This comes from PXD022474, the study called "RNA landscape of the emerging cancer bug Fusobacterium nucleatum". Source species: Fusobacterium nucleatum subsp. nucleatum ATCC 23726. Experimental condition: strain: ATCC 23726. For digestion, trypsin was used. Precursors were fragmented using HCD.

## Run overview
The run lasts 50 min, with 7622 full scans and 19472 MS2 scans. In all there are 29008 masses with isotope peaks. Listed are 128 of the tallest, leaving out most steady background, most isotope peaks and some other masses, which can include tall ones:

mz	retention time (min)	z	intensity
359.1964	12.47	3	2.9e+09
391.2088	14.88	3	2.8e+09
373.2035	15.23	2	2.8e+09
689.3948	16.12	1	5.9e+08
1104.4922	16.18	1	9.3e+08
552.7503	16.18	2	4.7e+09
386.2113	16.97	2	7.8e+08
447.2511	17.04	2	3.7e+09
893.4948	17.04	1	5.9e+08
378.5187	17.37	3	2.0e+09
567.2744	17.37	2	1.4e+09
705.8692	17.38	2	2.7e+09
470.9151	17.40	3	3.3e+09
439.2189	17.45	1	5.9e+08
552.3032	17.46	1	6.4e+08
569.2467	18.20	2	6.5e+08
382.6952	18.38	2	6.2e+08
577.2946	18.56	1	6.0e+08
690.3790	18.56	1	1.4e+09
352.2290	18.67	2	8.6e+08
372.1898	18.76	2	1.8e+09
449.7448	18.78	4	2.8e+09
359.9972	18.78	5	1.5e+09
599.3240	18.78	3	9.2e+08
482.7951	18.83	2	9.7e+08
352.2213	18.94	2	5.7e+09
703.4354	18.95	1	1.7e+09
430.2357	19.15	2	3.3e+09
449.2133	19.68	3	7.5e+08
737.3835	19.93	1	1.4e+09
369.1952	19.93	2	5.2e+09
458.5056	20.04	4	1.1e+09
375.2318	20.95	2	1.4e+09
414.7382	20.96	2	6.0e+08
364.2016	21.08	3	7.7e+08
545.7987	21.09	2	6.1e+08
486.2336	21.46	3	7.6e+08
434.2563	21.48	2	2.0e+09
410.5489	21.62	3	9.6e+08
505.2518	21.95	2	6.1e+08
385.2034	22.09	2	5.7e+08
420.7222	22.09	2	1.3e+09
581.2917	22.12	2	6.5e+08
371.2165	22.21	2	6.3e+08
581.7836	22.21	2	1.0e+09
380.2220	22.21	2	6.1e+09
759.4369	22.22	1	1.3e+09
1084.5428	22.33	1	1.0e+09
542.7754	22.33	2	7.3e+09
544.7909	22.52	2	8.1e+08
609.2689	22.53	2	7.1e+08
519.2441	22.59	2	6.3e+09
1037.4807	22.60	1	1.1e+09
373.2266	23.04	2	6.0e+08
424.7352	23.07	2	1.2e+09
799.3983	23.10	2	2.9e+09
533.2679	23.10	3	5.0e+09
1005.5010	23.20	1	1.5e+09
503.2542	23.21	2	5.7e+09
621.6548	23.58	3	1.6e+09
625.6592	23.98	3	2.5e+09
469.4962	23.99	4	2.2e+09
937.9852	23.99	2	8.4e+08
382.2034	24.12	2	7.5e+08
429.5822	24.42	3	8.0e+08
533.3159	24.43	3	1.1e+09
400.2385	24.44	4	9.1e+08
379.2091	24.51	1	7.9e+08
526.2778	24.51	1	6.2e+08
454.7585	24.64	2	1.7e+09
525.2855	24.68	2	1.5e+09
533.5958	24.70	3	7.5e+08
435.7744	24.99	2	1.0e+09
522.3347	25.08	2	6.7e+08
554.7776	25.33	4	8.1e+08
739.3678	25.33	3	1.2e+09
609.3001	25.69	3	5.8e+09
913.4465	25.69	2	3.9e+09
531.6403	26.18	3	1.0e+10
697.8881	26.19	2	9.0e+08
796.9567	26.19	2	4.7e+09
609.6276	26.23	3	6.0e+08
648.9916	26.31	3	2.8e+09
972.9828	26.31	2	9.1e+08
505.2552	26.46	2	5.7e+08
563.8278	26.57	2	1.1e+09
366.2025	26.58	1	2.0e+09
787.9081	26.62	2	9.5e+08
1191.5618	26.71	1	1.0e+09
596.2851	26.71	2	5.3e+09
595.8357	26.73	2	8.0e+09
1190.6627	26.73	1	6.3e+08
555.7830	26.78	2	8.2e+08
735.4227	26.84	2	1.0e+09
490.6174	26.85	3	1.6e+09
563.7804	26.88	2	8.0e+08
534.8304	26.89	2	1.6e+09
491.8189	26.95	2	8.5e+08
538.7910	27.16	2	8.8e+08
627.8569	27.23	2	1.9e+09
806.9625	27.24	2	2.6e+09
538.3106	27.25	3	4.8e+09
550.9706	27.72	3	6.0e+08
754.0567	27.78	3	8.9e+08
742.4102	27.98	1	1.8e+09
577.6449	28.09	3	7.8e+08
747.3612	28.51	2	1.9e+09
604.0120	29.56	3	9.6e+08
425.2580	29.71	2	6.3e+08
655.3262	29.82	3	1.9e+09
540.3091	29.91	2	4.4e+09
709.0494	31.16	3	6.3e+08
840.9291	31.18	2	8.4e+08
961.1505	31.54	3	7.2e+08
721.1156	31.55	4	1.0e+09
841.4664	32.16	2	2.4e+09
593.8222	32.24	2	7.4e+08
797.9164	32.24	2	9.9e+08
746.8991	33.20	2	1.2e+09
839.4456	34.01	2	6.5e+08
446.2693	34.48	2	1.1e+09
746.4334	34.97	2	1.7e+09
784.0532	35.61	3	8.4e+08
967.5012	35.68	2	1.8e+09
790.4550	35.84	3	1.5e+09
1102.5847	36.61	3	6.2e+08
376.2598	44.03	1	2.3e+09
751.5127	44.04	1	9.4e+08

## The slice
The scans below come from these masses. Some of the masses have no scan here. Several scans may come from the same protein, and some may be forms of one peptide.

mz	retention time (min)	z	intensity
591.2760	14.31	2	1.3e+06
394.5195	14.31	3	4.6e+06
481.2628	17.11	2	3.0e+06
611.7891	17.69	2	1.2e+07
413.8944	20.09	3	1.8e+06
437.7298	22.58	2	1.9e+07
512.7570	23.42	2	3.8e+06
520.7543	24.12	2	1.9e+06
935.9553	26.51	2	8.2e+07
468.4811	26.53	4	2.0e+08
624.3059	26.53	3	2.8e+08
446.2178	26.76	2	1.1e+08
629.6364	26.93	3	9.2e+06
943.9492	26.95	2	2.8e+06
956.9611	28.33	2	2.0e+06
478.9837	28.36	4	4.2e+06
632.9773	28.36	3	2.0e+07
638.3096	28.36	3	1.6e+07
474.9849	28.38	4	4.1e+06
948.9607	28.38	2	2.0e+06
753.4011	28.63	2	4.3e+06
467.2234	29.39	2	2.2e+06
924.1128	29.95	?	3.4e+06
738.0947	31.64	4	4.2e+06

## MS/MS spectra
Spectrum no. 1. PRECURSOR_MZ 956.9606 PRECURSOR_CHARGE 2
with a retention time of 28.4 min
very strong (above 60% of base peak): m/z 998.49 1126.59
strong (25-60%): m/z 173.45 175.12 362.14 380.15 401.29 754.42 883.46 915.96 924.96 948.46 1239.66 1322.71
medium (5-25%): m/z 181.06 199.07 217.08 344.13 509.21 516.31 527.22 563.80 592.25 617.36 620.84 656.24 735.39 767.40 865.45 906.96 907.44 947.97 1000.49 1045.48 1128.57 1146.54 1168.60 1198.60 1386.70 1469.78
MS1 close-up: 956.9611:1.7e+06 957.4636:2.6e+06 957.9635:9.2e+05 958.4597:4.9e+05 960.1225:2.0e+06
ID: [Acetyl]-SSYFM[Oxidation]LKDEHTDLLR - 85% / something else - 15%
Peak annotations:
* 175.12 = y1+
* 199.07 = b2-H2O+
* 217.08 = b2+
* 362.14 = b3-H2O+
* 380.15 = b3+
* 401.29 = y3+
* 509.21 = b4-H2O+
* 516.31 = y4+
* 527.22 = b4+
* 563.80 = y9++
* 617.36 = y5+
* 656.24 = b5-H2O+
* 735.39 = y12-CH4SO++
* 754.42 = y6+
* 767.40 = y12++
* 865.45 = y7-H2O+
* 883.46 = y7+
* 924.96 = precursor-CH4SO++
* 947.97 = precursor-H2O++
* 948.46 = precursor-NH3++
* 998.49 = y8+
* 1126.59 = y9+
* 1239.66 = y10+
* 1322.71 = y11-CH4SO+
* 1386.70 = y11+
* 1469.78 = y12-CH4SO+

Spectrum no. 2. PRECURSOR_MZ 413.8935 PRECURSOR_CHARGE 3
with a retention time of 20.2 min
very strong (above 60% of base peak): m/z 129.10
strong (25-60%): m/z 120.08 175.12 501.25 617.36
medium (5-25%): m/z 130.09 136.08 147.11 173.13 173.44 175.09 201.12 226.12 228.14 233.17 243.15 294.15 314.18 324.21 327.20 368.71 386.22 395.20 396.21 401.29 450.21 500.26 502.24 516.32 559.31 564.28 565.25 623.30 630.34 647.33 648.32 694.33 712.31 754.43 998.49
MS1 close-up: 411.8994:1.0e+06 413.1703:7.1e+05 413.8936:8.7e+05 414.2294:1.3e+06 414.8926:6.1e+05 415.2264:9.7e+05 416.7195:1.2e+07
Against scan 1, the neutral mass is about 673.25 Da lighter. Recurring here: that scan's y1+, y3+, y4+, y5+, y6+ and y8+.
ID: LKDEHTDLLR - 99%
Peak annotations:
* 175.12 = y1+
* 368.71 = y6-H2O++
* 401.29 = y3+
* 516.32 = y4+
* 617.36 = y5+
* 623.30 = b5+
* 754.43 = y6+
* 998.49 = y8+

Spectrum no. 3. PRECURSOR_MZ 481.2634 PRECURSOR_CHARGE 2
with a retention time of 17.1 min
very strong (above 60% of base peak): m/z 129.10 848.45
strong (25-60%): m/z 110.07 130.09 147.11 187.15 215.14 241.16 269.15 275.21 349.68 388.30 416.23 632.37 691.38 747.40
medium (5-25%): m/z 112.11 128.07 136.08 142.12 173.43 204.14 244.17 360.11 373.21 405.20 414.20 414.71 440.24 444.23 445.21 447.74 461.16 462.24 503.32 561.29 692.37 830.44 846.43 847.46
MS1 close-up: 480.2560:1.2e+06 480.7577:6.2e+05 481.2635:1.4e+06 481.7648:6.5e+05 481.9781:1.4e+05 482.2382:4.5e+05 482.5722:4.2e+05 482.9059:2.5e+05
ID: ITDEN[Deamidated]LKK - 99%
Peak annotations:
* 129.10 = y1-H2O+
* 130.09 = y1-NH3+
* 147.11 = y1+
* 187.15 = a2+
* 215.14 = b2+
* 275.21 = y2+
* 360.11 = int. DEN[Deamidated]
* 388.30 = y3+
* 461.16 = int. TDEN[Deamidated]
* 503.32 = y4+
* 632.37 = y5+
* 747.40 = y6+
* 830.44 = y7-H2O+
* 848.45 = y7+

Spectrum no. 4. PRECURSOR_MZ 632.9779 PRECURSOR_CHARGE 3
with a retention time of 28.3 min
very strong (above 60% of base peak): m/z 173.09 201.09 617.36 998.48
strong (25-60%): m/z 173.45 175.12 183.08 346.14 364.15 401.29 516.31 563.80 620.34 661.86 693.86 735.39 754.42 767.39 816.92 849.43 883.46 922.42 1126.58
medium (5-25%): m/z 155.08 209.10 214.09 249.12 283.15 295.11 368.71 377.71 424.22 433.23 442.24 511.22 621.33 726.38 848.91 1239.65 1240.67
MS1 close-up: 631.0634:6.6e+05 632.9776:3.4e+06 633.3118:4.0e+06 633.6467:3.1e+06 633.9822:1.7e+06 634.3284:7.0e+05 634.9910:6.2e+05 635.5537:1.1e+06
Relative to scan 1, this peptide measures about 15.99 Da lighter. Recurring here: scan 1's y4+, y5+, y6+, y7+, y8+, y9+, y9++ and y12++. Moved by the same mass: that scan's b2+ to 201.09, b3+ to 364.15, b4+ to 511.22.
ID: [Delta:H(2)C(2)]-SSYFM[Oxidation]LKDEHTDLLR - 90%
Peak annotations:
* 173.09 = a2+
* 175.12 = y1+
* 183.08 = b2-H2O+
* 201.09 = b2+
* 295.11 = int. FM[Oxidation]
* 346.14 = b3-H2O+
* 364.15 = b3+
* 368.71 = y6-H2O++
* 377.71 = y6++
* 401.29 = y3+
* 433.23 = y7-H2O++
* 442.24 = y7++
* 511.22 = b4+
* 516.31 = y4+
* 563.80 = y9++
* 617.36 = y5+
* 620.34 = y10++
* 661.86 = y11-CH4SO++
* 693.86 = y11++
* 735.39 = y12-CH4SO++
* 754.42 = y6+
* 767.39 = y12++
* 816.92 = y13-CH4SO++
* 848.91 = y13++
* 883.46 = y7+
* 998.48 = y8+
* 1126.58 = y9+

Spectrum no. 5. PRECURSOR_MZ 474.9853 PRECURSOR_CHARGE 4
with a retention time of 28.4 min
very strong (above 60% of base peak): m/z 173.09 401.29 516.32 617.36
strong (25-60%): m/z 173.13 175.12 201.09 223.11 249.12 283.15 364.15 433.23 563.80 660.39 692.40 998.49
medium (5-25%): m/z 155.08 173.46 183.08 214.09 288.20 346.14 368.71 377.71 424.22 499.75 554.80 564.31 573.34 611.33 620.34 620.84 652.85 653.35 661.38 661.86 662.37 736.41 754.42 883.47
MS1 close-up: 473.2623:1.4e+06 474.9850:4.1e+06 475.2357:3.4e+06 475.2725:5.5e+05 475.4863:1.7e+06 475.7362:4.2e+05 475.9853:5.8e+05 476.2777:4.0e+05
Same neutral mass as scan 4, in a different charge state and at about the same time. The peaks in common include scan 4's y4+, y5+, y6+, y6++, y7+, y8+, y9++ and y10++.
ID: [Delta:H(2)C(2)]-SSYFM[Oxidation]LKDEHTDLLR - 85% / something else - 15%
Peak annotations:
* 173.09 = a2+
* 175.12 = y1+
* 183.08 = b2-H2O+
* 201.09 = b2+
* 288.20 = y2+
* 346.14 = b3-H2O+
* 364.15 = b3+
* 368.71 = y6-H2O++
* 377.71 = y6++
* 401.29 = y3+
* 433.23 = y7-H2O++
* 499.75 = y8++
* 516.32 = y4+
* 554.80 = y9-H2O++
* 563.80 = y9++
* 611.33 = y10-H2O++
* 617.36 = y5+
* 620.34 = y10++
* 736.41 = y6-H2O+
* 754.42 = y6+
* 883.47 = y7+
* 998.49 = y8+

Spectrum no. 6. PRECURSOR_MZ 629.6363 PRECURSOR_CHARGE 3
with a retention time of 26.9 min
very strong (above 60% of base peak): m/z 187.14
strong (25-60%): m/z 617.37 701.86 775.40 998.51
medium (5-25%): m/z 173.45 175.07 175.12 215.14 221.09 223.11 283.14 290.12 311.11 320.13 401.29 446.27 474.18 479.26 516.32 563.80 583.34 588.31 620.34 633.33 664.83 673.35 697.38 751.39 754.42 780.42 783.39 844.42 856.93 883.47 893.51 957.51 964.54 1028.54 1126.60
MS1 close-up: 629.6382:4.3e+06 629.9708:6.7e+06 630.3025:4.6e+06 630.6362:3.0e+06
Compared with scan 2, this peptide measures about 647.23 Da heavier. Shared peaks include scan 2's y1+, y3+, y4+, y5+, y6+ and y8+.
ID: SSYFM[Dioxidation]LKDEHTDLLR - 90%
Peak annotations:
* 175.07 = b2+
* 175.12 = y1+
* 311.11 = int. FM[Dioxidation]
* 320.13 = b3-H2O+
* 401.29 = y3+
* 474.18 = int. YFM[Dioxidation]
* 516.32 = y4+
* 563.80 = y9++
* 617.37 = y5+
* 620.34 = y10++
* 701.86 = y11++
* 754.42 = y6+
* 775.40 = y12++
* 856.93 = y13++
* 883.47 = y7+
* 998.51 = y8+
* 1126.60 = y9+

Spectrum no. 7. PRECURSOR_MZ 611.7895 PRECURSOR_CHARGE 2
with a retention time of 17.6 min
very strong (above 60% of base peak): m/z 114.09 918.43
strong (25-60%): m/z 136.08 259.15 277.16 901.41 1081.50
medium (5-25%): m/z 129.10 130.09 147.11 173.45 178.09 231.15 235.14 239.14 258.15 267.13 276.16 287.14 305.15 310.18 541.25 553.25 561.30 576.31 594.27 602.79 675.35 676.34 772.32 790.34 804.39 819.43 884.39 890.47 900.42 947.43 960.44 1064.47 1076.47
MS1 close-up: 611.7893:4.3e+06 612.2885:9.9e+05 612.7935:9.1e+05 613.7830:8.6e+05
ID: [Acetyl]-VYNENREEK - 75% / something else - 25%
Peak annotations:
* 114.09 = a1+
* 129.10 = y1-H2O+
* 130.09 = y1-NH3+
* 136.08 = imm Y
* 147.11 = y1+
* 258.15 = y2-H2O+
* 276.16 = y2+
* 277.16 = a2+
* 287.14 = b2-H2O+
* 305.15 = b2+
* 541.25 = y8++
* 561.30 = y4+
* 602.79 = precursor-H2O++
* 675.35 = y5+
* 804.39 = y6+
* 900.42 = y7-H2O+
* 901.41 = y7-NH3+
* 918.43 = y7+
* 947.43 = b7+
* 1064.47 = y8-NH3+
* 1076.47 = b8+
* 1081.50 = y8+

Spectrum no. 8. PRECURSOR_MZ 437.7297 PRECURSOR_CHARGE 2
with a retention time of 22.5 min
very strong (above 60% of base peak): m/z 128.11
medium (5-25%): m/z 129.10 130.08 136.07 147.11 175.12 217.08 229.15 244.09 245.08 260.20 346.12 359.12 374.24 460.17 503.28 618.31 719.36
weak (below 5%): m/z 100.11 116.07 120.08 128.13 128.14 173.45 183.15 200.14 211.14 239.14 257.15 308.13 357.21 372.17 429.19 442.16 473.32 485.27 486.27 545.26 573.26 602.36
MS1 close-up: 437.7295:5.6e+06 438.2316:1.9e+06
ID: [Acetyl]-ITDENLK - 85% / something else - 15%
Peak annotations:
* 128.11 = a1+
* 129.10 = y1-H2O+
* 130.08 = y1-NH3+
* 147.11 = y1+
* 217.08 = int. TD
* 229.15 = a2+
* 239.14 = b2-H2O+
* 244.09 = int. EN
* 245.08 = int. DE
* 257.15 = b2+
* 260.20 = y2+
* 346.12 = int. TDE
* 357.21 = y3-NH3+
* 359.12 = int. DEN
* 372.17 = b3+
* 374.24 = y3+
* 460.17 = int. TDEN
* 485.27 = y4-H2O+
* 486.27 = y4-NH3+
* 503.28 = y4+
* 618.31 = y5+
* 719.36 = y6+

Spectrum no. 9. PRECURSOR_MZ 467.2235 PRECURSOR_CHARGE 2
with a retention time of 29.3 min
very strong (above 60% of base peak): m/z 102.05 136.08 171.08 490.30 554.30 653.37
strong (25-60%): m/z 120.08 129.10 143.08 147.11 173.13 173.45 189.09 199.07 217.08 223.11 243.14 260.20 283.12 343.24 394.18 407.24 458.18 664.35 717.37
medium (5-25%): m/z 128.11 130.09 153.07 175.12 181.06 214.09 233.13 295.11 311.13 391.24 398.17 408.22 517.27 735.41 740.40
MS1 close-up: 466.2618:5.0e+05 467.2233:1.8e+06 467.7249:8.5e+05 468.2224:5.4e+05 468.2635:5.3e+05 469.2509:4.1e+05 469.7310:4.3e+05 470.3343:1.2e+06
Compared with scan 1, this peptide measures about 979.47 Da lighter. The peaks in common include scan 1's b2+. Shifted by that mass: that scan's y9+ to 147.11 (y1+ here), y11+ to 407.24 (y3+ here).
ID: [Acetyl]-SSYFM[Oxidation]LK - 85% / something else - 15%
Peak annotations:
* 102.05 = a1+
* 120.08 = imm F
* 129.10 = y1-H2O+
* 130.09 = y1-NH3+
* 136.08 = imm Y
* 147.11 = y1+
* 189.09 = a2+
* 199.07 = b2-H2O+
* 217.08 = b2+
* 260.20 = y2+
* 295.11 = int. FM[Oxidation]
* 343.24 = y3-CH4SO+
* 398.17 = int. SYF
* 407.24 = y3+
* 458.18 = int. YFM[Oxidation]
* 490.30 = y4-CH4SO+
* 554.30 = y4+
* 653.37 = y5-CH4SO+
* 717.37 = y5+
* 740.40 = y6-CH4SO+

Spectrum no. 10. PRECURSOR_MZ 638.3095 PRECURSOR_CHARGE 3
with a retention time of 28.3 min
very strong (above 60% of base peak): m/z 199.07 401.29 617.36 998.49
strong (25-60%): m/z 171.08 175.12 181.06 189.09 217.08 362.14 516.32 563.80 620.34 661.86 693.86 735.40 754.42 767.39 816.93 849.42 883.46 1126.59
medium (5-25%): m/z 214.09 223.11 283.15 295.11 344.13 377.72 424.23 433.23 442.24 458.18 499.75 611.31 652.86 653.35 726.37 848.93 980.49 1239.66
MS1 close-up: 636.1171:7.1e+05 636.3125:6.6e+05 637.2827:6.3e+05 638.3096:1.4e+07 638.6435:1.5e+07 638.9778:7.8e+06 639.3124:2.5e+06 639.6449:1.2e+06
Same neutral mass as scan 1, at another charge and at about the same time. The peaks in common include scan 1's y4+, y5+, y6+, y7+, y8+, y9+, y9++ and y12++.
ID: [Acetyl]-SSYFM[Oxidation]LKDEHTDLLR - 85% / something else - 15%
Peak annotations:
* 175.12 = y1+
* 189.09 = a2+
* 199.07 = b2-H2O+
* 217.08 = b2+
* 295.11 = int. FM[Oxidation]
* 362.14 = b3-H2O+
* 377.72 = y6++
* 401.29 = y3+
* 433.23 = y7-H2O++
* 442.24 = y7++
* 458.18 = int. YFM[Oxidation]
* 499.75 = y8++
* 516.32 = y4+
* 563.80 = y9++
* 617.36 = y5+
* 620.34 = y10++
* 661.86 = y11-CH4SO++
* 693.86 = y11++
* 735.40 = y12-CH4SO++
* 754.42 = y6+
* 767.39 = y12++
* 816.93 = y13-CH4SO++
* 848.93 = y13++
* 849.42 = y13++ isotope
* 883.46 = y7+
* 980.49 = y8-H2O+
* 998.49 = y8+
* 1126.59 = y9+

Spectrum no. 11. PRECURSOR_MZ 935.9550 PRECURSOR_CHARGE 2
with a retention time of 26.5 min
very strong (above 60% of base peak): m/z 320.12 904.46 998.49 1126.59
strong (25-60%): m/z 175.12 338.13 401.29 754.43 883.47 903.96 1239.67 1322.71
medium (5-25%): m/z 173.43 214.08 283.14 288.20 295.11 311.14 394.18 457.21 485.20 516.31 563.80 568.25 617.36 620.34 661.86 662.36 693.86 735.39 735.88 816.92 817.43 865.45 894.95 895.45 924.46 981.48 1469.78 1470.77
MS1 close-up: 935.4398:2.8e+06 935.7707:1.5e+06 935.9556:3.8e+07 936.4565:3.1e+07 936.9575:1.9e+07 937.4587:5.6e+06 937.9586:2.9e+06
Compared with scan 4, the neutral mass is about 26.02 Da lighter. The peaks in common include scan 4's y5+, y6+, y7+, y8+, y9+, y9++, y10++ and y11++. Shifted by that mass: that scan's b3+ to 338.13, b4+ to 485.20.
ID: SSYFM[Oxidation]LKDEHTDLLR - 99%
Peak annotations:
* 175.12 = y1+
* 283.14 = int. YF-CO
* 288.20 = y2+
* 295.11 = int. FM[Oxidation]
* 311.14 = int. YF
* 320.12 = b3-H2O+
* 338.13 = b3+
* 401.29 = y3+
* 457.21 = a4+
* 485.20 = b4+
* 516.31 = y4+
* 563.80 = y9++
* 617.36 = y5+
* 620.34 = y10++
* 661.86 = y11-CH4SO++
* 662.36 = y11-CH4SO++ isotope
* 693.86 = y11++
* 754.43 = y6+
* 865.45 = y7-H2O+
* 883.47 = y7+
* 903.96 = precursor-CH4SO++
* 904.46 = precursor-CH4SO++ isotope
* 998.49 = y8+
* 1126.59 = y9+
* 1239.67 = y10+
* 1322.71 = y11-CH4SO+
* 1469.78 = y12-CH4SO+

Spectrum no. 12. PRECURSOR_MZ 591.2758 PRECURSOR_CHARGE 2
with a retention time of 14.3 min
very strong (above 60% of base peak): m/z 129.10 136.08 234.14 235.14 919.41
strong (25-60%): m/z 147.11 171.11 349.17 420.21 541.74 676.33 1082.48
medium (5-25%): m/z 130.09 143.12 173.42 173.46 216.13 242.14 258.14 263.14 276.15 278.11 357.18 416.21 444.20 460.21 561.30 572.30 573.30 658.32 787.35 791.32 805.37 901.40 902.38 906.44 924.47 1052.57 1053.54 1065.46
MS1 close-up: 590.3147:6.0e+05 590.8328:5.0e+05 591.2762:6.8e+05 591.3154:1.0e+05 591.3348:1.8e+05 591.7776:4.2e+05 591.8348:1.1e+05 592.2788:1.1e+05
ID: VYNEN[Deamidated]REEK - 99%
Peak annotations:
* 129.10 = y1-H2O+
* 130.09 = y1-NH3+
* 136.08 = imm Y
* 147.11 = y1+
* 235.14 = a2+
* 258.14 = y2-H2O+
* 263.14 = b2+
* 276.15 = y2+
* 278.11 = int. YN
* 460.21 = y7++
* 541.74 = y8++
* 561.30 = y4+
* 658.32 = y5-H2O+
* 676.33 = y5+
* 787.35 = y6-H2O+
* 805.37 = y6+
* 901.40 = y7-H2O+
* 902.38 = y7-NH3+
* 919.41 = y7+
* 1065.46 = y8-NH3+
* 1082.48 = y8+

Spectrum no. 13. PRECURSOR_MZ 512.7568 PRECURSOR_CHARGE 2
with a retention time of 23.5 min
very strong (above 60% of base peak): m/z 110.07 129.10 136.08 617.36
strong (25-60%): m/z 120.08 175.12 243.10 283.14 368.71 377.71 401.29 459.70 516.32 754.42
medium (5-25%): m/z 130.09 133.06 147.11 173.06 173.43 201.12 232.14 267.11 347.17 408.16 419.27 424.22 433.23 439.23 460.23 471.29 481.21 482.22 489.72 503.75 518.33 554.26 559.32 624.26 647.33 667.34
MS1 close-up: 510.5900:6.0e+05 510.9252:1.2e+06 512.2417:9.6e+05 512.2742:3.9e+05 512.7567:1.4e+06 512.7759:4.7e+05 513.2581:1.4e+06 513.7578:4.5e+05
Relative to scan 2, the neutral mass is about 215.16 Da lighter. Shared peaks include scan 2's y1+, y3+, y4+, y5+ and y6+.
ID: [Delta:H(2)C(2)]-DEHTDLLR - 80% / something else - 20%
Peak annotations:
* 110.07 = imm H
* 175.12 = y1+
* 243.10 = a2+
* 267.11 = int. EH
* 368.71 = y6-H2O++
* 377.71 = y6++
* 401.29 = y3+
* 433.23 = y7-H2O++
* 503.75 = precursor-H2O++
* 516.32 = y4+
* 617.36 = y5+
* 754.42 = y6+

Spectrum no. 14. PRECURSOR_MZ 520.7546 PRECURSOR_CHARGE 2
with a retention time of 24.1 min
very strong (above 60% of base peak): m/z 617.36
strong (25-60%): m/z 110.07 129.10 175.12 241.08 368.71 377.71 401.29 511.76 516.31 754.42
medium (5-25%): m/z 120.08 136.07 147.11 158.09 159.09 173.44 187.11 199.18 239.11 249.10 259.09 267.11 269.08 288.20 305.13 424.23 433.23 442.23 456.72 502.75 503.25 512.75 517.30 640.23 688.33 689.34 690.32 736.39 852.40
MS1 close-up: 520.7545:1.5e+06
Compared with scan 2, the neutral mass is about 199.16 Da lighter. The peaks in common include scan 2's y1+, y3+, y4+, y5+ and y6+.
ID: [Acetyl]-DEHTDLLR - 85% / something else - 15%
Peak annotations:
* 110.07 = imm H
* 158.09 = y1-NH3+
* 175.12 = y1+
* 249.10 = int. EH-H2O
* 259.09 = a2+
* 267.11 = int. EH
* 269.08 = b2-H2O+
* 288.20 = y2+
* 368.71 = y6-H2O++
* 377.71 = y6++
* 401.29 = y3+
* 433.23 = y7-H2O++
* 442.23 = y7++
* 511.76 = precursor-H2O++
* 516.31 = y4+
* 617.36 = y5+
* 640.23 = b5+
* 754.42 = y6+

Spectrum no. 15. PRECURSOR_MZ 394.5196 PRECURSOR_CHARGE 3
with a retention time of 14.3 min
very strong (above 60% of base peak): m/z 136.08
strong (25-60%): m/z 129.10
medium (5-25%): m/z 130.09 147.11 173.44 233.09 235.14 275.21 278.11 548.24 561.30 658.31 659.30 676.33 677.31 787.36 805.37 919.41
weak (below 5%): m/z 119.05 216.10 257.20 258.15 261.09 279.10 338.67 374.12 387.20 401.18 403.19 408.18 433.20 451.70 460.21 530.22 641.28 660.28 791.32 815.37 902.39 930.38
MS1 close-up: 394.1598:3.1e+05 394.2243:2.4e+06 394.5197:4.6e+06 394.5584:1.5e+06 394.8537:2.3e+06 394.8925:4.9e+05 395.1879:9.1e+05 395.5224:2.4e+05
The same neutral mass as scan 12, in a different charge state and at about the same time. Recurring here: scan 12's y1+, y4+, y5+, y6+, y7+ and y7++.
ID: VYNEN[Deamidated]REEK - 99%
Peak annotations:
* 129.10 = y1-H2O+
* 130.09 = y1-NH3+
* 136.08 = imm Y
* 147.11 = y1+
* 235.14 = a2+
* 258.15 = y2-H2O+
* 278.11 = int. YN
* 338.67 = y5++
* 387.20 = y3-H2O+
* 401.18 = int. EN[Deamidated]R
* 403.19 = y6++
* 451.70 = y7-NH3++
* 460.21 = y7++
* 530.22 = int. EN[Deamidated]RE
* 561.30 = y4+
* 658.31 = y5-H2O+
* 659.30 = y5-NH3+
* 676.33 = y5+
* 787.36 = y6-H2O+
* 805.37 = y6+
* 902.39 = y7-NH3+
* 919.41 = y7+

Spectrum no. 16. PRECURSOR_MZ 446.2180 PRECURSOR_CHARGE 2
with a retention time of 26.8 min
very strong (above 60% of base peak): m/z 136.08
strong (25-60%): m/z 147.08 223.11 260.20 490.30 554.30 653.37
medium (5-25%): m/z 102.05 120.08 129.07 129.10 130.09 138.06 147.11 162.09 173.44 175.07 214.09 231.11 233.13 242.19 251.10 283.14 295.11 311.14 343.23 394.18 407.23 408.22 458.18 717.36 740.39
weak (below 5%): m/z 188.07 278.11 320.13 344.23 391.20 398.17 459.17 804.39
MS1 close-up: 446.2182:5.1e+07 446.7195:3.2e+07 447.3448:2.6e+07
Relative to scan 9, this peptide measures about 42.01 Da lighter. The peaks in common include that scan's y1+, y2+, y3+, y4+ and y5+. Moved by the same mass: that scan's b2+ to 175.07.
ID: SSYFM[Oxidation]LK - 99%
Peak annotations:
* 120.08 = imm F
* 129.10 = y1-H2O+
* 130.09 = y1-NH3+
* 136.08 = imm Y
* 147.08 = a2+
* 147.11 = y1+
* 175.07 = b2+
* 223.11 = int. SY-CO
* 242.19 = y2-H2O+
* 251.10 = int. SY
* 260.20 = y2+
* 283.14 = int. YF-CO
* 295.11 = int. FM[Oxidation]
* 311.14 = int. YF
* 320.13 = b3-H2O+
* 343.23 = y3-CH4SO+
* 398.17 = int. SYF
* 407.23 = y3+
* 458.18 = int. YFM[Oxidation]
* 490.30 = y4-CH4SO+
* 554.30 = y4+
* 653.37 = y5-CH4SO+
* 717.36 = y5+
* 740.39 = y6-CH4SO+
* 804.39 = y6+

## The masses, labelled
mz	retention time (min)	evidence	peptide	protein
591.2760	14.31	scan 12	VYNEN[Deamidated]REEK	hgdB
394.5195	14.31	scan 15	VYNEN[Deamidated]REEK	hgdB
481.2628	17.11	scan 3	ITDEN[Deamidated]LKK	hgdB
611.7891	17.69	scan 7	[Acetyl]-VYNENREEK (uncertain)	hgdB, if the peptide is right
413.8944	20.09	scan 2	LKDEHTDLLR	hgdB
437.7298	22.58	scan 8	[Acetyl]-ITDENLK	hgdB
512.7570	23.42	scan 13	[Delta:H(2)C(2)]-DEHTDLLR (uncertain)	hgdB, if the peptide is right
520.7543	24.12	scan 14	[Acetyl]-DEHTDLLR	hgdB
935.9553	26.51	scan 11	SSYFM[Oxidation]LKDEHTDLLR	hgdB
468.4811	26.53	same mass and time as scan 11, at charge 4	SSYFM[Oxidation]LKDEHTDLLR	hgdB
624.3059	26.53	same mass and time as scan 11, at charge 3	SSYFM[Oxidation]LKDEHTDLLR	hgdB
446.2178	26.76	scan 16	SSYFM[Oxidation]LK	hgdB
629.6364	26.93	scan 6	SSYFM[Dioxidation]LKDEHTDLLR	hgdB
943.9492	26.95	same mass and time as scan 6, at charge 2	SSYFM[Dioxidation]LKDEHTDLLR	hgdB
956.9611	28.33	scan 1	[Acetyl]-SSYFM[Oxidation]LKDEHTDLLR	hgdB
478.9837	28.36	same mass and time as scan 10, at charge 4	[Acetyl]-SSYFM[Oxidation]LKDEHTDLLR	hgdB
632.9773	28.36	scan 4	[Delta:H(2)C(2)]-SSYFM[Oxidation]LKDEHTDLLR	hgdB
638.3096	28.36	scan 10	[Acetyl]-SSYFM[Oxidation]LKDEHTDLLR	hgdB
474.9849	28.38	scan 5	[Delta:H(2)C(2)]-SSYFM[Oxidation]LKDEHTDLLR	hgdB
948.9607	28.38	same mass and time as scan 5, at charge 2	[Delta:H(2)C(2)]-SSYFM[Oxidation]LKDEHTDLLR	hgdB
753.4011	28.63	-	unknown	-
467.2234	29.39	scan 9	[Acetyl]-SSYFM[Oxidation]LK	hgdB
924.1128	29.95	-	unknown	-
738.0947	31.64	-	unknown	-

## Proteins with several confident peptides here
- Scans 1, 2, 3, 4, 5, 6, 8, 9, 10, 11, 12, 14, 15 and 16: 7 peptides of 2-hydroxyglutaryl-CoA dehydratase D-component (hgdB, D5RC19). These scans cover residues 158-165, 169-177 and 202-216 of its 382 residues. Scans 7 and 13 may belong here too.